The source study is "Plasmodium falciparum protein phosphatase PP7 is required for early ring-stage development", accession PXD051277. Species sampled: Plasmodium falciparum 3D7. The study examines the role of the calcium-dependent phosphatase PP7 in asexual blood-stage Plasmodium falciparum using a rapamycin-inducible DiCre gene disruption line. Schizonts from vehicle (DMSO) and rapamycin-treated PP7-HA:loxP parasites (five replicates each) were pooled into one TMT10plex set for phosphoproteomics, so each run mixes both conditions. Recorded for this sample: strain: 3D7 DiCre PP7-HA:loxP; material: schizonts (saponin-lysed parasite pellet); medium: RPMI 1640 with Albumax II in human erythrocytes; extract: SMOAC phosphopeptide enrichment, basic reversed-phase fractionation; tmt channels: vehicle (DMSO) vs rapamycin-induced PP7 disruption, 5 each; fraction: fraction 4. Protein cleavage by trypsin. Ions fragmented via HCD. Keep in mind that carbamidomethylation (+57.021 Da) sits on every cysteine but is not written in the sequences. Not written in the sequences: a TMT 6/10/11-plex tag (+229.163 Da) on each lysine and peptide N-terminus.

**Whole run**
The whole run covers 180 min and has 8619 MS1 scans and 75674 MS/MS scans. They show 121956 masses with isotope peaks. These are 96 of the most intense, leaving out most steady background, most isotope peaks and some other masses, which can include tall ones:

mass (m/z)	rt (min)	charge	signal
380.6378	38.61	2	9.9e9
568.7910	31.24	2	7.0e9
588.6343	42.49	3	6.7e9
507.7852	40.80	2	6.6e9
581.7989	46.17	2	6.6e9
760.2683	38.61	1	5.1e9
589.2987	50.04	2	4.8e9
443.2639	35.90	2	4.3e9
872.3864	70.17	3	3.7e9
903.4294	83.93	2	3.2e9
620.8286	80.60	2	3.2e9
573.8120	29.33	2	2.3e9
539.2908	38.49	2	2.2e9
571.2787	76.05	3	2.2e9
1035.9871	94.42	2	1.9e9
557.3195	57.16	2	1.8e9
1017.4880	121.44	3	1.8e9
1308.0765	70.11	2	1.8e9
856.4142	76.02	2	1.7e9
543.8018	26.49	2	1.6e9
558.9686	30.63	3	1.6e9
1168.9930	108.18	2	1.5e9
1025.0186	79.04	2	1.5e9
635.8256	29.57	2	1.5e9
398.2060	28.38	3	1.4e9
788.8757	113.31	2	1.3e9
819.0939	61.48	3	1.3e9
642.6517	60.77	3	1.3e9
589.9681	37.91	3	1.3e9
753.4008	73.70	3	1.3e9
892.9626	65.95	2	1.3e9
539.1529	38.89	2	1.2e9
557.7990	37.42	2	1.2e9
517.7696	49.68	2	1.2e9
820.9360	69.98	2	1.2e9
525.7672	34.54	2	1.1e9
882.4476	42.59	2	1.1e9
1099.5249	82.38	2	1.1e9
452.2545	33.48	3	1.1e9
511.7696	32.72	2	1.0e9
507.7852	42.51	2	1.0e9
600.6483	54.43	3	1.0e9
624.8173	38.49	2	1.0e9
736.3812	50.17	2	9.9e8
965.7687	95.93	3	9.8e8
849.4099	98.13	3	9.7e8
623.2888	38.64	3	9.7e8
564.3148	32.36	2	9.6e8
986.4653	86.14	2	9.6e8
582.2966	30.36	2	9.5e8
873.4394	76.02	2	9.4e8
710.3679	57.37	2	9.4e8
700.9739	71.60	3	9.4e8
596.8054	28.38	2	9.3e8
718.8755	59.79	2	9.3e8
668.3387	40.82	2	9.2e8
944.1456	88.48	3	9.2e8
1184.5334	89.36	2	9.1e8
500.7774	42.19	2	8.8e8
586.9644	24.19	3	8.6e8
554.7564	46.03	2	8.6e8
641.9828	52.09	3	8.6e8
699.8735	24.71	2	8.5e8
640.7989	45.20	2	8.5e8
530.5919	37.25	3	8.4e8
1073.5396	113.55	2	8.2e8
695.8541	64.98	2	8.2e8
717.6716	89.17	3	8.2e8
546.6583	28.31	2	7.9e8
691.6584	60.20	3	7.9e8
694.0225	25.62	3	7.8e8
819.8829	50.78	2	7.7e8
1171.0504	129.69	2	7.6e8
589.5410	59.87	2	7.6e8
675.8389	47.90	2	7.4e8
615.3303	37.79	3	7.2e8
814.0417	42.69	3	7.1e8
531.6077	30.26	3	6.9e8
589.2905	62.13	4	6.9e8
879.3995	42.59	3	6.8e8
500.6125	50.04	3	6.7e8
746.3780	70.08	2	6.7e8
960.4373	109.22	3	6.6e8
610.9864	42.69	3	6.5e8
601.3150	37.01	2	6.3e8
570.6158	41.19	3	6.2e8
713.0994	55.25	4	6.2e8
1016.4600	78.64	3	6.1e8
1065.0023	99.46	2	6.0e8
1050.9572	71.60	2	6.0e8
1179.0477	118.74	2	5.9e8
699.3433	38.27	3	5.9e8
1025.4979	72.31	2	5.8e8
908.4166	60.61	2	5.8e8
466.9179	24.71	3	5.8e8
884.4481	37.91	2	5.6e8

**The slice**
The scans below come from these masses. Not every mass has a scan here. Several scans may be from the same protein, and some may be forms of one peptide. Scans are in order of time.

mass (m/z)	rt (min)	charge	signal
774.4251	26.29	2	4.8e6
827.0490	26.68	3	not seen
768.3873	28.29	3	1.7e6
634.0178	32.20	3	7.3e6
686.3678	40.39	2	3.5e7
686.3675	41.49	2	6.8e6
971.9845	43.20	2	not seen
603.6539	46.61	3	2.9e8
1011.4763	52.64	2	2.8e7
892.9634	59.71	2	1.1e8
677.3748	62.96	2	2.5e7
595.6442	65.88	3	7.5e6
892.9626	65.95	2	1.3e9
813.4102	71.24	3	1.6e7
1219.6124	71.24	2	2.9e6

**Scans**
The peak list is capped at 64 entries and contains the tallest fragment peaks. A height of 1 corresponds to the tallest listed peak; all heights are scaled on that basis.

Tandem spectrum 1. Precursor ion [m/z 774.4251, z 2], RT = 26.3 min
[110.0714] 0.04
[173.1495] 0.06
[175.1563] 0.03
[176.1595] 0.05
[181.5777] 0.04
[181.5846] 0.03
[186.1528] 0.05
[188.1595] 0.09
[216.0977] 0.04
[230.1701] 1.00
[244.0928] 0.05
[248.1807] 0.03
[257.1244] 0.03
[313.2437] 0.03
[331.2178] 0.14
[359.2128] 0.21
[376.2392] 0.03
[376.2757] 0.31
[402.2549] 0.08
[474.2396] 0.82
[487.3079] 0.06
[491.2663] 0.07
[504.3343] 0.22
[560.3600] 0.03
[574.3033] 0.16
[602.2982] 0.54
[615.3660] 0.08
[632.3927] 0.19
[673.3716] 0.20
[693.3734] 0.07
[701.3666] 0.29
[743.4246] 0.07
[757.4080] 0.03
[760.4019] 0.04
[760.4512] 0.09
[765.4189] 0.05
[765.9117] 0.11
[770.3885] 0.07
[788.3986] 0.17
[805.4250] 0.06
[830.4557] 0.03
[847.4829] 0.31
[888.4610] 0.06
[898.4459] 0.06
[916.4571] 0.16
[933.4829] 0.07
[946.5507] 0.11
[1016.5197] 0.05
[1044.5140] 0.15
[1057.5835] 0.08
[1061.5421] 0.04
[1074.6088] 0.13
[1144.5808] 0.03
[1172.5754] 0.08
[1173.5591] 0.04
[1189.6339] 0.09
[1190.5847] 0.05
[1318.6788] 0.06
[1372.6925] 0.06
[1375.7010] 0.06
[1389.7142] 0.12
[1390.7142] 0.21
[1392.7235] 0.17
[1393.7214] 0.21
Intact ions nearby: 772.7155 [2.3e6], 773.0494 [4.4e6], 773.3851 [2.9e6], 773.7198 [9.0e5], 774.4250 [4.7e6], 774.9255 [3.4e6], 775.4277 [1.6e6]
Labelled peaks:
- y1 +K, 376.2757
- y2 +Q, 504.3343
- y3 +Q, 632.3927
- y4 +Q, 760.4512
- y5 +S, 847.4829
- y6 +V, 946.5507
- y7 +Q, 1074.6088
- y8 +D, 1189.6339
- b1 +E, 359.2128
- b2 +D, 474.2396
- b3 +Q, 602.2982
- b4 +V, 701.3666
- b5 +S, 788.3986
- b6 +Q, 916.4571
- b7 +Q, 1044.5140
- b8 +Q, 1172.5754
- y2-NH3, 487.3079
- y3-NH3, 615.3660
- y4-NH3, 743.4246
- y5-NH3, 830.4557
- y7-NH3, 1057.5835
- b5-H2O, 770.3885
- b6-H2O, 898.4459
- a1, 331.2178
- a3, 574.3033
- a4, 673.3716
- a5, 760.4019
- a6, 888.4610
- a7, 1016.5197
- a8, 1144.5808
- precursor-H2O++, 765.4189
- precursor-NH3++, 765.9117
- internal-SQ, 216.0977
- internal-DQ, 244.0928
- internal-QQ, 257.1244
- whole tag, 230.1701
Putative peptide: EDQVSQQQK, 99%
Source protein: Uncharacterized protein (PF3D7_1115800, Q8IIK7)

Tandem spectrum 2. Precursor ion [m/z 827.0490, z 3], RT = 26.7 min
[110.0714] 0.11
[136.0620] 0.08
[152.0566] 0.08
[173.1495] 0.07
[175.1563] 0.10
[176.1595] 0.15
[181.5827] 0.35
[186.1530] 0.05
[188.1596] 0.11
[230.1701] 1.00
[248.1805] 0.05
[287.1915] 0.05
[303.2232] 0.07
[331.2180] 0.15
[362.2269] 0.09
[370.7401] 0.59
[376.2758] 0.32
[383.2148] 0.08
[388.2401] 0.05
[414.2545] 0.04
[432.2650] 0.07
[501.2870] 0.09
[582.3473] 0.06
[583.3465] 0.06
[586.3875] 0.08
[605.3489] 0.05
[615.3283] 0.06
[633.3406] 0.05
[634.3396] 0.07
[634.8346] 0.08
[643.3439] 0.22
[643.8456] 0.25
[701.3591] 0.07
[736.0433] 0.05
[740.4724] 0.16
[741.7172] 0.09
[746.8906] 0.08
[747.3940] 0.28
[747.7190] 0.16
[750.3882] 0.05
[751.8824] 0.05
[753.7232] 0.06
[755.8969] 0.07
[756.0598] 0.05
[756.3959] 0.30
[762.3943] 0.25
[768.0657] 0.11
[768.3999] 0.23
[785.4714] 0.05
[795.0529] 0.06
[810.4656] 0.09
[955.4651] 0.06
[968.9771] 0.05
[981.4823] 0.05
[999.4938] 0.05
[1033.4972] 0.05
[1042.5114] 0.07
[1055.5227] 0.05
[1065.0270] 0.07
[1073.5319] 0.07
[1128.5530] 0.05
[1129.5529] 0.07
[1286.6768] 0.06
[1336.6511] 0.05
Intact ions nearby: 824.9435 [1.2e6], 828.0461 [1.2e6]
Labelled peaks:
- y1 +K, 376.2758
- y4 +HAR, 740.4724
- y4++, 370.7401
- y9++, 643.3439
- b1 +T, 331.2180
- b2 +T, 432.2650
- b4 +SN, 633.3406
- y3-NH3, 586.3875
- y4-NH3++, 362.2269
- y9-H2O++, 634.3396
- y9-NH3++, 634.8346
- b2-H2O, 414.2545
- b3-H2O, 501.2870
- b4-H2O, 615.3283
- a1, 303.2232
- a4, 605.3489
- immonium H, 110.0714
- whole tag, 230.1701
- y9++ iso1, 643.8456
Putative peptide: TTSNVS[Phospho]T[Phospho]NNTTNDHARK, 30%; TTSNVS[Phospho]TNNT[Phospho]TNDHARK, 15%; TTSNVS[Phospho]TNNTT[Phospho]NDHARK, 10%; TTS[Phospho]NVS[Phospho]TNNTTNDHARK, 10%
Too few site-determining ions to place the modification firmly.
Source protein: Uncharacterized protein (PF3D7_1115800, Q8IIK7), if the peptide is right

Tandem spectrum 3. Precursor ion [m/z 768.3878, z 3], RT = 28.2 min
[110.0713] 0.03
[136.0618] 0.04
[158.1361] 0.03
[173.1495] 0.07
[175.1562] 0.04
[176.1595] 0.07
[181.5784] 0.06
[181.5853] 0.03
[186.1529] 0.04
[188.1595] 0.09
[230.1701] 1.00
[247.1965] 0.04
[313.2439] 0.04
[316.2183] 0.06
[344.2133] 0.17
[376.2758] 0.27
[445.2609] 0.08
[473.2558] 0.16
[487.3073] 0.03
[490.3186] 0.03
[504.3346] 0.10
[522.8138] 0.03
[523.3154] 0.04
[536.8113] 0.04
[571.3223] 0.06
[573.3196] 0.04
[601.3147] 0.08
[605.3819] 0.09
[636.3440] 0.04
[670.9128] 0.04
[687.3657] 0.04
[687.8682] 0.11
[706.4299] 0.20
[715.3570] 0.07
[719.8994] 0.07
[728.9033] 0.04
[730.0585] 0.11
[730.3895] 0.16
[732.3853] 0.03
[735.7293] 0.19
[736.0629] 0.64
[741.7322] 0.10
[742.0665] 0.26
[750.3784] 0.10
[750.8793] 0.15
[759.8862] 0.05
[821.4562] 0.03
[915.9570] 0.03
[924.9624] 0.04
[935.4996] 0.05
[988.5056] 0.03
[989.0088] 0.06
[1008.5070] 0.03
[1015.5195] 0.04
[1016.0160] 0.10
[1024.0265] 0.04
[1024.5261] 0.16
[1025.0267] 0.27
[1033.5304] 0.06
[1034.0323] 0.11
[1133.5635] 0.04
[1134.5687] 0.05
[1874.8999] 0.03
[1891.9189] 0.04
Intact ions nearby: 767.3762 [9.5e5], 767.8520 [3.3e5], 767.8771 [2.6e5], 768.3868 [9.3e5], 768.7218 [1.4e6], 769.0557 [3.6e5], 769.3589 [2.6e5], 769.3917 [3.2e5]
Labelled peaks:
- y1 +K, 376.2758
- y2 +Q, 504.3346
- y3 +T, 605.3819
- y4 +T, 706.4299
- y5 +D, 821.4562
- y6 +N, 935.4996
- y11++, 915.9570
- b1 +N, 344.2133
- b2 +E, 473.2558
- b3 +Q, 601.3147
- b4 +N, 715.3570
- b5++ +K, 536.8113
- y2-NH3, 487.3073
- y8-H3PO4, 1133.5635
- b6-H3PO4++, 571.3223
- b9-H3PO4++, 750.3784
- a1, 316.2183
- a2, 445.2609
- a3, 573.3196
- a4, 687.3657
- precursor-H3PO4+++, 735.7293
- whole tag, 230.1701
- b9-H3PO4++ iso1, 750.8793
- y8-H3PO4 iso1, 1134.5687
Putative peptide: NEQNKS[Phospho]ENDTTQK, 99%
Source protein: RING-type E3 ubiquitin transferase (PF3D7_1422500, Q8ILM8)

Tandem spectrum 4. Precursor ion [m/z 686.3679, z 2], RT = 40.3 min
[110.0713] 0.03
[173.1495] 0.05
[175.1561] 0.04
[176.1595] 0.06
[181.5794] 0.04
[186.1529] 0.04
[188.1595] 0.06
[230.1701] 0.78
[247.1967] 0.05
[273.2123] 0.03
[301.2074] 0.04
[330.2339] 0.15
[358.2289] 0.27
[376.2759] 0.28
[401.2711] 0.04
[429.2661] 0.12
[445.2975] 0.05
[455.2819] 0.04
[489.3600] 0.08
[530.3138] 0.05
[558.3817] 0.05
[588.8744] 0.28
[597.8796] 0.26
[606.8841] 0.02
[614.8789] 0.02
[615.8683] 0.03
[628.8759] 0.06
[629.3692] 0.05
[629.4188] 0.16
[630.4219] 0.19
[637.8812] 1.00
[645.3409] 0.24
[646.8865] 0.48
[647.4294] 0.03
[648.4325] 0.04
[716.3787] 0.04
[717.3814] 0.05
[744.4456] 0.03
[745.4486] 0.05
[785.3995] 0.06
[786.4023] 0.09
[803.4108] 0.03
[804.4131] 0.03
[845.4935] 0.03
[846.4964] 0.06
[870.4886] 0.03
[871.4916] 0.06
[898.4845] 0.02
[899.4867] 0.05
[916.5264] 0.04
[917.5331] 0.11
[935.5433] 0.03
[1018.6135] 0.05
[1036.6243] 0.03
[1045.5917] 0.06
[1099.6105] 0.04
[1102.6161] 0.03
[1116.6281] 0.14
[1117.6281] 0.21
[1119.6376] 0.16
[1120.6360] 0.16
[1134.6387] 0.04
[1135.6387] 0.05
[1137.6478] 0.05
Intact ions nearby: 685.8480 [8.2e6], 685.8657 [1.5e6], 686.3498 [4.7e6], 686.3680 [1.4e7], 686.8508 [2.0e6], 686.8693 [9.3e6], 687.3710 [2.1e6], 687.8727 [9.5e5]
Labelled peaks:
- y1 +K, 376.2759
- y2 +I, 489.3600
- b1 +Q, 358.2289
- b2 +A, 429.2661
- b3 +T, 530.3138
- b4 +D, 645.3409
- b5 +A, 716.3787
- y3-H3PO4, 558.3817
- y4-H3PO4, 629.4188
- y5-H3PO4, 744.4456
- y6-H3PO4, 845.4935
- y7-H3PO4, 916.5264
- b6-H3PO4, 785.3995
- b7-H3PO4, 898.4845
- a1, 330.2339
- a2, 401.2711
- whole tag, 230.1701
Putative peptide: QATDAS[Phospho]IK, 99%
Source protein: Uncharacterized protein (PF3D7_1115800, Q8IIK7)

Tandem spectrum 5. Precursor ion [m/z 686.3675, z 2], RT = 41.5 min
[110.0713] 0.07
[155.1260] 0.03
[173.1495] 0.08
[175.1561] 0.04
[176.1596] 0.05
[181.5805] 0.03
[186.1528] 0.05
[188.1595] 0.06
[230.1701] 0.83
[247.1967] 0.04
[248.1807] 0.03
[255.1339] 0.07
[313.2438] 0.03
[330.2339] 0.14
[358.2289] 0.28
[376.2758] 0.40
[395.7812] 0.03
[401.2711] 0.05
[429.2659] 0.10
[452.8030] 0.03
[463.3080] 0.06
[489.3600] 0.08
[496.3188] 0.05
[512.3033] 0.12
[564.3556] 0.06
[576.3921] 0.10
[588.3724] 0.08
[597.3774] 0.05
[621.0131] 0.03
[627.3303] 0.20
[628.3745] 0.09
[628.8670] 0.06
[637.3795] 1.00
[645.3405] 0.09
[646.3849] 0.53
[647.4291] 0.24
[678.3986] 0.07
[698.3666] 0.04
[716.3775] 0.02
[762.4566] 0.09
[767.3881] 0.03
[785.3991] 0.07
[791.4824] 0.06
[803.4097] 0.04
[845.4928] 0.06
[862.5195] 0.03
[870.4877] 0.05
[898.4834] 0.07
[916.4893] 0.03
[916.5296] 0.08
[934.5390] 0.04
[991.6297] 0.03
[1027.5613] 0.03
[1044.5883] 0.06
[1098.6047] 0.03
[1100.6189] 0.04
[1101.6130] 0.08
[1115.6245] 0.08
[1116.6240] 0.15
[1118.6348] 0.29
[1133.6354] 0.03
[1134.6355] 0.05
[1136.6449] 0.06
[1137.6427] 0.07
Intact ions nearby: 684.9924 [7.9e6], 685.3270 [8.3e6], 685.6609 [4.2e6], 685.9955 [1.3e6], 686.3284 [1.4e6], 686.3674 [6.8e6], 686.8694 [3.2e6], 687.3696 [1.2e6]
The same precursor as scan 4. A modification may sit on another residue here, which would move the fragments between the two sites. The peaks in common include that scan's b1, b2, y1 and y2.
Labelled peaks:
- y1 +K, 376.2758
- y2 +I, 489.3600
- y3 +S, 576.3921
- y4 +A, 647.4291
- y5 +D, 762.4566
- b1 +Q, 358.2289
- b2 +A, 429.2659
- y6-H3PO4, 845.4928
- y7-H3PO4, 916.5296
- b3-H3PO4, 512.3033
- b4-H3PO4, 627.3303
- b5-H3PO4, 698.3666
- b6-H3PO4, 785.3991
- b7-H3PO4, 898.4834
- a1, 330.2339
- a2, 401.2711
- precursor-H3PO4++, 637.3795
- whole tag, 230.1701
Putative peptide: QAT[Phospho]DASIK, 99%
Source protein: Uncharacterized protein (PF3D7_1115800, Q8IIK7)

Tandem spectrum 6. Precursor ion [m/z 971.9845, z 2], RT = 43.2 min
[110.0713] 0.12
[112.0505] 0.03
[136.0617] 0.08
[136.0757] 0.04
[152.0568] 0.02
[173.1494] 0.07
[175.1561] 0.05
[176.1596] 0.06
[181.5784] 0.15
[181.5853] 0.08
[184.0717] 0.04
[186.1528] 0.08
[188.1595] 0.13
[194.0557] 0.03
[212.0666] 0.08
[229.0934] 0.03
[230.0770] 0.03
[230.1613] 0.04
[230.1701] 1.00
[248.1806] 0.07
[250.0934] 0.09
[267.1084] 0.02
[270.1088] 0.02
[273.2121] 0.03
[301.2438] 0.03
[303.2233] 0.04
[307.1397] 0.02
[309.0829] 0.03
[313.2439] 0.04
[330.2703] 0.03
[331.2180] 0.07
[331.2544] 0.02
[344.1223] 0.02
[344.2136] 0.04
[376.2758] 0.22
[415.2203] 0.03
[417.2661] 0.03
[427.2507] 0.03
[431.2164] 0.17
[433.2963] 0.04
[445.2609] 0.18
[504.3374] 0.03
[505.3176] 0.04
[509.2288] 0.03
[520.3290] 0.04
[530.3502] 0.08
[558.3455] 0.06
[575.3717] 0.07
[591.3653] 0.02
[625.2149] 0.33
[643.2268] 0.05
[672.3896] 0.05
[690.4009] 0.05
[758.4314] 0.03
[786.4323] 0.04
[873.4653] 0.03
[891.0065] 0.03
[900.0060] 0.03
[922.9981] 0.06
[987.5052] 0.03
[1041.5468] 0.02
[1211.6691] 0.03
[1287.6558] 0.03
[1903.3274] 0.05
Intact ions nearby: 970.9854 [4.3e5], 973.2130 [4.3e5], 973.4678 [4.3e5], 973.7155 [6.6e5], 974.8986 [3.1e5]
Labelled peaks:
- y1 +K, 376.2758
- y2 +Q, 504.3374
- y3 +A, 575.3717
- y4 +N[Deamidated], 690.4009
- b1 +T, 331.2180
- b2 +N, 445.2609
- b3 +I, 558.3455
- b4 +N, 672.3896
- b5 +N, 786.4323
- b6 +S, 873.4653
- b7 +N, 987.5052
- y10-H3PO4, 1287.6558
- b2-H2O, 427.2507
- a1, 303.2233
- a2, 417.2661
- a3, 530.3502
- a5, 758.4314
- precursor-H3PO4++, 922.9981
- whole tag, 230.1701
Putative peptide: TNINNSNVS[Phospho]N[Deamidated]AQK, 85%
Source protein: Uncharacterized protein (PF3D7_1115800, Q8IIK7)

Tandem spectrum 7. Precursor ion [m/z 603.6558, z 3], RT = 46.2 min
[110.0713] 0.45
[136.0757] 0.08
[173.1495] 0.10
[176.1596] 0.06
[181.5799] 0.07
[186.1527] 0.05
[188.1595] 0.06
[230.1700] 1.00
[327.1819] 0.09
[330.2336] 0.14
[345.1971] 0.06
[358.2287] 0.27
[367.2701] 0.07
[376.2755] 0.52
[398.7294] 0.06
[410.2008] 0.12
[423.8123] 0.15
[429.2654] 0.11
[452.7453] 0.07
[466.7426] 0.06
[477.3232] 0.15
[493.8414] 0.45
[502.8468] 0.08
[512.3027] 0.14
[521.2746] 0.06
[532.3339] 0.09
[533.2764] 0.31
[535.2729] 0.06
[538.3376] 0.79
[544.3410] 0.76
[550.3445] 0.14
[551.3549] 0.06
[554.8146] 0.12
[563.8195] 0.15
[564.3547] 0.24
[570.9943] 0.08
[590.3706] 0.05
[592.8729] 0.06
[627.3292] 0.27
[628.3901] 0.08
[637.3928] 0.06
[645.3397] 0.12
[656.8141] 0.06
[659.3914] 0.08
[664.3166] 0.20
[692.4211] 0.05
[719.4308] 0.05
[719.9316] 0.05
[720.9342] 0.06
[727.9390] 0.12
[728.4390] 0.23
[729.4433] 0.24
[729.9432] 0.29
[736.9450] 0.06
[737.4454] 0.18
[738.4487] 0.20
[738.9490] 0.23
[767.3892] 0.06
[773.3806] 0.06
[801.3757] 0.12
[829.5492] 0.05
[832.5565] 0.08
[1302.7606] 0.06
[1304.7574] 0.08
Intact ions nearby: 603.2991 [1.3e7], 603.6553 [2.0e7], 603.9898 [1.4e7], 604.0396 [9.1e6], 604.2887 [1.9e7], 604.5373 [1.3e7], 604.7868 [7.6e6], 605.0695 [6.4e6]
Against scan 4, the neutral mass is about 437.22 Da heavier. The peaks in common include scan 4's b1, b2 and y1.
Labelled peaks:
- y1 +K, 376.2755
- y2++ +K, 367.2701
- y3++ +I, 423.8123
- b1 +Q, 358.2287
- b2 +A, 429.2654
- y5-H3PO4++, 493.8414
- y6-H3PO4++, 551.3549
- b3-H3PO4, 512.3027
- b4-H3PO4, 627.3292
- a1, 330.2336
- precursor-H3PO4+++, 570.9943
- whole tag, 230.1700
Putative peptide: QAT[Phospho]DAS[Phospho]IKK, 99%
Source protein: Uncharacterized protein (PF3D7_1115800, Q8IIK7)

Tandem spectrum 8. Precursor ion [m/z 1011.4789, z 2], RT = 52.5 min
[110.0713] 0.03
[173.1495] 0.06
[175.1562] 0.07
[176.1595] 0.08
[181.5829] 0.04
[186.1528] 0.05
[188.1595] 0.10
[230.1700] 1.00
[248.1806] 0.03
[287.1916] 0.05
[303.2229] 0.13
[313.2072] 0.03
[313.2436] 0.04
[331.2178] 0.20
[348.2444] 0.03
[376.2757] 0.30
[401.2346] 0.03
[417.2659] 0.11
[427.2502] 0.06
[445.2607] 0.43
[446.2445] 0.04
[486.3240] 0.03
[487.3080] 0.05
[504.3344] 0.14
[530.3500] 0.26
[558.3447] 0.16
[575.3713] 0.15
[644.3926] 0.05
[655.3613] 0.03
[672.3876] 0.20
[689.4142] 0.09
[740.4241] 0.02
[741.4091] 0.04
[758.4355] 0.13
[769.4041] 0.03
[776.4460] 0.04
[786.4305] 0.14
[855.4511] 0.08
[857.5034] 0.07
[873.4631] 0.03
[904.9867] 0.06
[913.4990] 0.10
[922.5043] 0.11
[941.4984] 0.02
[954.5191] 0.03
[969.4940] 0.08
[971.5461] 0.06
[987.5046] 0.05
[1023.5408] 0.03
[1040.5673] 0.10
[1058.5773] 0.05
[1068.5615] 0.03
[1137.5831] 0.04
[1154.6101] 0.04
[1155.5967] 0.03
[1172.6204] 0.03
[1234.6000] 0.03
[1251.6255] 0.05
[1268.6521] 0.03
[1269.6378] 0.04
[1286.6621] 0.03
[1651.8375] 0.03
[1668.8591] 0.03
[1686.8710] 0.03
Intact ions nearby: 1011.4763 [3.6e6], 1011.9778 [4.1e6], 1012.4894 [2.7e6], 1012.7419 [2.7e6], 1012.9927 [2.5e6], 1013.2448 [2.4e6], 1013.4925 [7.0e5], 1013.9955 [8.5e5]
Relative to scan 6, the neutral mass is about 78.99 Da heavier. Shared peaks include that scan's b1, b2, b3, b4, b5, y1, y2 and y3.
Labelled peaks:
- y1 +K, 376.2757
- y2 +Q, 504.3344
- y3 +A, 575.3713
- y4 +N, 689.4142
- b1 +T, 331.2178
- b2 +N, 445.2607
- b3 +I, 558.3447
- b4 +N, 672.3876
- b5 +N, 786.4305
- y2-H2O, 486.3240
- y2-NH3, 487.3080
- y5-H3PO4, 758.4355
- y6-H3PO4, 857.5034
- y7-H3PO4, 971.5461
- b2-H2O, 427.2502
- b4-NH3, 655.3613
- b5-NH3, 769.4041
- b6-H3PO4, 855.4511
- b7-H3PO4, 969.4940
- b8-H3PO4, 1068.5615
- a1, 303.2229
- a2, 417.2659
- a3, 530.3500
- a4, 644.3926
- whole tag, 230.1700
Putative peptide: TNINNS[Phospho]NVS[Phospho]NAQK, 99%
Source protein: Uncharacterized protein (PF3D7_1115800, Q8IIK7)

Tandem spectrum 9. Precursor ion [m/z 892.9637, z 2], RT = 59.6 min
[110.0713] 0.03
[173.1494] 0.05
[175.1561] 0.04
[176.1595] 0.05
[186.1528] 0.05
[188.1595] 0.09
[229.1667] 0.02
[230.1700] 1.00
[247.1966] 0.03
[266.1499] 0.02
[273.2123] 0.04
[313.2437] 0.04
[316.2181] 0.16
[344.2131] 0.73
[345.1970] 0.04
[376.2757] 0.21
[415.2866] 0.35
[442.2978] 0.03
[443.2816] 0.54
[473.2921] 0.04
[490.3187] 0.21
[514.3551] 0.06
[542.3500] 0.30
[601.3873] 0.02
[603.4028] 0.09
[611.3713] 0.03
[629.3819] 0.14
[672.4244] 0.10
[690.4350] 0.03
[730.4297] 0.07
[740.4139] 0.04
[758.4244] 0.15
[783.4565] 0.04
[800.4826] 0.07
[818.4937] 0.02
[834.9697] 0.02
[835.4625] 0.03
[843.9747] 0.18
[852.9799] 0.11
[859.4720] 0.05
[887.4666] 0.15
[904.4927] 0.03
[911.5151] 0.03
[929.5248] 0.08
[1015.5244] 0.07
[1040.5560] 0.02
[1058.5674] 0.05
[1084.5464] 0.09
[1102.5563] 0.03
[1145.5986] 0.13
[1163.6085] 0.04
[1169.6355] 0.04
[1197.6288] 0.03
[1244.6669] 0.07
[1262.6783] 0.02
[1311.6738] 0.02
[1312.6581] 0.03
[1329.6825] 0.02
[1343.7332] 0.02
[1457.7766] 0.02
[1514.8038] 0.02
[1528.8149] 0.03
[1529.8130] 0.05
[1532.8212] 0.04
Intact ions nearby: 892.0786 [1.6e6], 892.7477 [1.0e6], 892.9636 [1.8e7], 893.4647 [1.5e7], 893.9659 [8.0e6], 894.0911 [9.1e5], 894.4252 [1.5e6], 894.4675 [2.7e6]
Labelled peaks:
- y1 +K, 376.2757
- y2 +N, 490.3187
- y3 +I, 603.4028
- b1 +N, 344.2131
- b2 +V, 443.2816
- b3 +V, 542.3500
- b4 +S, 629.3819
- b5 +E, 758.4244
- b6 +E, 887.4666
- b7 +Q, 1015.5244
- y2-NH3, 473.2921
- y4-H3PO4, 672.4244
- y5-H3PO4, 800.4826
- y6-H3PO4, 929.5248
- y7-H3PO4, 1058.5674
- y8-H3PO4, 1145.5986
- y9-H3PO4, 1244.6669
- y10-H3PO4, 1343.7332
- b4-H2O, 611.3713
- b5-H2O, 740.4139
- b8-H3PO4, 1084.5464
- b9-H3PO4, 1197.6288
- b10-H3PO4, 1311.6738
- a1, 316.2181
- a2, 415.2866
- a3, 514.3551
- a4, 601.3873
- a5, 730.4297
- a6, 859.4720
- precursor-H3PO4++, 843.9747
- whole tag, 230.1700
Putative peptide: NVVSEEQS[Phospho]INK, 99%
Source protein: Uncharacterized protein (PF3D7_1115800, Q8IIK7)

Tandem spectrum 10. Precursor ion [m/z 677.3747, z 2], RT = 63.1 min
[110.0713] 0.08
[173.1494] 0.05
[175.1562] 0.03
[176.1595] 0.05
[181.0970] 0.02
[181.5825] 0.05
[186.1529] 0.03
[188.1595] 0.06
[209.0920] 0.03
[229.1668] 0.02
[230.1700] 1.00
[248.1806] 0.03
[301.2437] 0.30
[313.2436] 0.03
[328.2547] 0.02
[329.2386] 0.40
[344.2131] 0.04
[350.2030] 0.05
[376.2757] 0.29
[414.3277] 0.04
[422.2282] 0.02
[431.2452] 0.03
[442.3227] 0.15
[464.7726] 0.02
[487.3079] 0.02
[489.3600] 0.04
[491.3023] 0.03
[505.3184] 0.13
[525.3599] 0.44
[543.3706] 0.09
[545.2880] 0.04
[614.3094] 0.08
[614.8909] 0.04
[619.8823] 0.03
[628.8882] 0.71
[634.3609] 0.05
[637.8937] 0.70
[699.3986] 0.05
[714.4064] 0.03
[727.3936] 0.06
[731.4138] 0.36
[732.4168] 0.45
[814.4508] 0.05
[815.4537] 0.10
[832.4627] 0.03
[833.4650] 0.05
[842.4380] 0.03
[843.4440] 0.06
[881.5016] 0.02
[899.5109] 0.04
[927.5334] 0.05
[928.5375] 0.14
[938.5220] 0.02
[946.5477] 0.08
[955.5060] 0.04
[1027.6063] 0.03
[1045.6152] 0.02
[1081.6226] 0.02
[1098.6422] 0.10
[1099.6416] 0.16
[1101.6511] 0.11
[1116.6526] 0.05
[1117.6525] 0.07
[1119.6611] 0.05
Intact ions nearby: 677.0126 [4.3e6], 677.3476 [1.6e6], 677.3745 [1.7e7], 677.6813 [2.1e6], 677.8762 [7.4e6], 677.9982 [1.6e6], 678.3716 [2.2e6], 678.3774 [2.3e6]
Labelled peaks:
- y1 +K, 376.2757
- y2 +E, 505.3184
- y3 +E, 634.3609
- y4 +P, 731.4138
- b1 +V, 329.2386
- b2 +L, 442.3227
- y2-H2O, 487.3079
- y5-H3PO4, 814.4508
- y6-H3PO4, 927.5334
- b3-H3PO4, 525.3599
- a1, 301.2437
- a2, 414.3277
- whole tag, 230.1700
Putative peptide: VLT[Phospho]PEEK, 99%
Source protein: Uncharacterized protein (PF3D7_1115800, Q8IIK7)

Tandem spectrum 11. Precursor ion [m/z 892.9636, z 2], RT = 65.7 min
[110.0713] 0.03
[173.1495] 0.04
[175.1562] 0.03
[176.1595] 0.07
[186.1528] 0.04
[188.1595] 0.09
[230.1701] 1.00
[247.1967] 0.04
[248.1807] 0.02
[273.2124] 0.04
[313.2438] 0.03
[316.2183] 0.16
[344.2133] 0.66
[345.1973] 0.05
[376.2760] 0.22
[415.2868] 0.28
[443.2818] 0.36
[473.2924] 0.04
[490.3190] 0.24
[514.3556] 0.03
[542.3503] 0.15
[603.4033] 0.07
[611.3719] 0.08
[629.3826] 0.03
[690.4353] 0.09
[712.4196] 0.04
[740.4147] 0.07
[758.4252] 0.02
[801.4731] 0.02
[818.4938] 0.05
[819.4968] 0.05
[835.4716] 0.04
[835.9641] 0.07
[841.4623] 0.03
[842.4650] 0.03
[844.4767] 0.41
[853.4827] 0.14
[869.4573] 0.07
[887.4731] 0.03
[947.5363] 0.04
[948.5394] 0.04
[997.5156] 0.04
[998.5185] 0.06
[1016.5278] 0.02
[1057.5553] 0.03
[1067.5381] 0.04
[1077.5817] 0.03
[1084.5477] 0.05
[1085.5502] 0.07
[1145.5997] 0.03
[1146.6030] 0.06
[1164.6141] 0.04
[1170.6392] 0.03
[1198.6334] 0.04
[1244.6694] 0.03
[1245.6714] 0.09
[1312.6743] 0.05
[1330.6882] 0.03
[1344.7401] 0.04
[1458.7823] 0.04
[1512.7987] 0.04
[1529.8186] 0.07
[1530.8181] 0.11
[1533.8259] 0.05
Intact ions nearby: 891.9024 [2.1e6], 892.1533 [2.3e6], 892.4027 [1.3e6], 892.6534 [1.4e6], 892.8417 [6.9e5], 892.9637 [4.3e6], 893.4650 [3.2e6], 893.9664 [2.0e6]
Same precursor as scan 9, but 6 min later. A modification may sit on another residue here, which would move the fragments between the two sites. Recurring here: that scan's b1, b2, b3, y1, y2 and y3.
Labelled peaks:
- y1 +K, 376.2760
- y2 +N, 490.3190
- y3 +I, 603.4033
- y4 +S, 690.4353
- y5 +Q, 818.4938
- y6 +E, 947.5363
- b1 +N, 344.2133
- b2 +V, 443.2818
- b3 +V, 542.3503
- y2-NH3, 473.2924
- y5-NH3, 801.4731
- y8-H3PO4, 1145.5997
- y9-H3PO4, 1244.6694
- b4-H3PO4, 611.3719
- b5-H3PO4, 740.4147
- b6-H3PO4, 869.4573
- b7-H3PO4, 997.5156
- b8-H3PO4, 1084.5477
- a1, 316.2183
- a2, 415.2868
- a3, 514.3556
- whole tag, 230.1701
- y5 iso1, 819.4968
- y6 iso1, 948.5394
Putative peptide: NVVS[Phospho]EEQSINK, 99%
Source protein: Uncharacterized protein (PF3D7_1115800, Q8IIK7)

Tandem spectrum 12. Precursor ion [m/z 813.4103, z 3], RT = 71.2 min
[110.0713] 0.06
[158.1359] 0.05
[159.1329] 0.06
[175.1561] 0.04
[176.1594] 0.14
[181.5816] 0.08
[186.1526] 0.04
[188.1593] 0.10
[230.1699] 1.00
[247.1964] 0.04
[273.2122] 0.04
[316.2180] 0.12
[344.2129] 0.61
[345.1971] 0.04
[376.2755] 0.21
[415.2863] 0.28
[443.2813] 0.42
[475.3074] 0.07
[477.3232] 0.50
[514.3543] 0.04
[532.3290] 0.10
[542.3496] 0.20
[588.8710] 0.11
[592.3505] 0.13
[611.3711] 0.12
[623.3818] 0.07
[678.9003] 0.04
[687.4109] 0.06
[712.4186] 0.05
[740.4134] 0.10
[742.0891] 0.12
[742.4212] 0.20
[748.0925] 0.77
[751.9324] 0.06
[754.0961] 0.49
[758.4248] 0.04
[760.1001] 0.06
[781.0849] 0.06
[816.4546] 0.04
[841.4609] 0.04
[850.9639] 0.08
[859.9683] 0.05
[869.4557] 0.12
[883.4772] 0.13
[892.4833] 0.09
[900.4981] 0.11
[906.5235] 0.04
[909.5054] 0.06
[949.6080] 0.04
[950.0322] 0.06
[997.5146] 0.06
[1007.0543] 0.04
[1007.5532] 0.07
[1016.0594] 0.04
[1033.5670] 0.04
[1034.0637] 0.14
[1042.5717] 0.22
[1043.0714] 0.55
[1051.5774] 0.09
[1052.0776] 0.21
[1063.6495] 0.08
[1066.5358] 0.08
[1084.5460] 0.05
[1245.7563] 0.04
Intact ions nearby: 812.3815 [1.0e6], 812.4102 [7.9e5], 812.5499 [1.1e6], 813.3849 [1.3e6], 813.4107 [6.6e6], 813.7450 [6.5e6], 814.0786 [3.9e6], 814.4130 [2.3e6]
Relative to scan 9, the neutral mass is about 653.30 Da heavier. Recurring here: scan 9's b1, b2, b3 and y1.
Labelled peaks:
- y1 +K, 376.2755
- y2 +T, 477.3232
- y3 +D, 592.3505
- y4 +K, 949.6080
- y4++, 475.3074
- y5 +N, 1063.6495
- y5++, 532.3290
- y6++ +I, 588.8710
- b1 +N, 344.2129
- b2 +V, 443.2813
- b3 +V, 542.3496
- y7-H3PO4, 1245.7563
- y7-H3PO4++, 623.3818
- y8-H3PO4++, 687.4109
- y9-H3PO4++, 751.9324
- y10-H3PO4++, 816.4546
- b4-H3PO4, 611.3711
- b5-H3PO4, 740.4134
- b6-H3PO4, 869.4557
- b7-H3PO4, 997.5146
- a1, 316.2180
- a2, 415.2863
- a3, 514.3543
- whole tag, 230.1699
Putative peptide: NVVS[Phospho]EEQS[Phospho]INKDTK, 99%
Source protein: Uncharacterized protein (PF3D7_1115800, Q8IIK7)

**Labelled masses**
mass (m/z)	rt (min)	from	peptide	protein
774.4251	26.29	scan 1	EDQVSQQQK	Uncharacterized protein (Q8IIK7)
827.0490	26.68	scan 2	TTSNVS[Phospho]T[Phospho]NNTTNDHARK (only a guess)	Uncharacterized protein (Q8IIK7), if the peptide is right
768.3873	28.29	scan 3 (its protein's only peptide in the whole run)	NEQNKS[Phospho]ENDTTQK	RING-type E3 ubiquitin transferase (Q8ILM8) (rests on one peptide)
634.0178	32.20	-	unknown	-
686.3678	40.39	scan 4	QATDAS[Phospho]IK	Uncharacterized protein (Q8IIK7)
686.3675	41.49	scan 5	QAT[Phospho]DASIK	Uncharacterized protein (Q8IIK7)
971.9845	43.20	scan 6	TNINNSNVS[Phospho]N[Deamidated]AQK	Uncharacterized protein (Q8IIK7)
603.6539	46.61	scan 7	QAT[Phospho]DAS[Phospho]IKK	Uncharacterized protein (Q8IIK7)
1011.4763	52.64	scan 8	TNINNS[Phospho]NVS[Phospho]NAQK	Uncharacterized protein (Q8IIK7)
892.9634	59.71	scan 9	NVVSEEQS[Phospho]INK	Uncharacterized protein (Q8IIK7)
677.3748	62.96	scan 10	VLT[Phospho]PEEK	Uncharacterized protein (Q8IIK7)
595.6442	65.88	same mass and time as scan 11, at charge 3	NVVS[Phospho]EEQSINK	Uncharacterized protein (Q8IIK7)
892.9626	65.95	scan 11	NVVS[Phospho]EEQSINK	Uncharacterized protein (Q8IIK7)
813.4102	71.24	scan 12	NVVS[Phospho]EEQS[Phospho]INKDTK	Uncharacterized protein (Q8IIK7)
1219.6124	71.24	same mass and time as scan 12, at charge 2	NVVS[Phospho]EEQS[Phospho]INKDTK	Uncharacterized protein (Q8IIK7)

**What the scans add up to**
- Scans 1, 4, 5, 6, 7, 8, 9, 10, 11 and 12: 7 peptides of Uncharacterized protein (PF3D7_1115800, Q8IIK7). These scans cover residues 180-199, 215-232 and 238-251 of its 304 residues. Scan 2 may belong here too.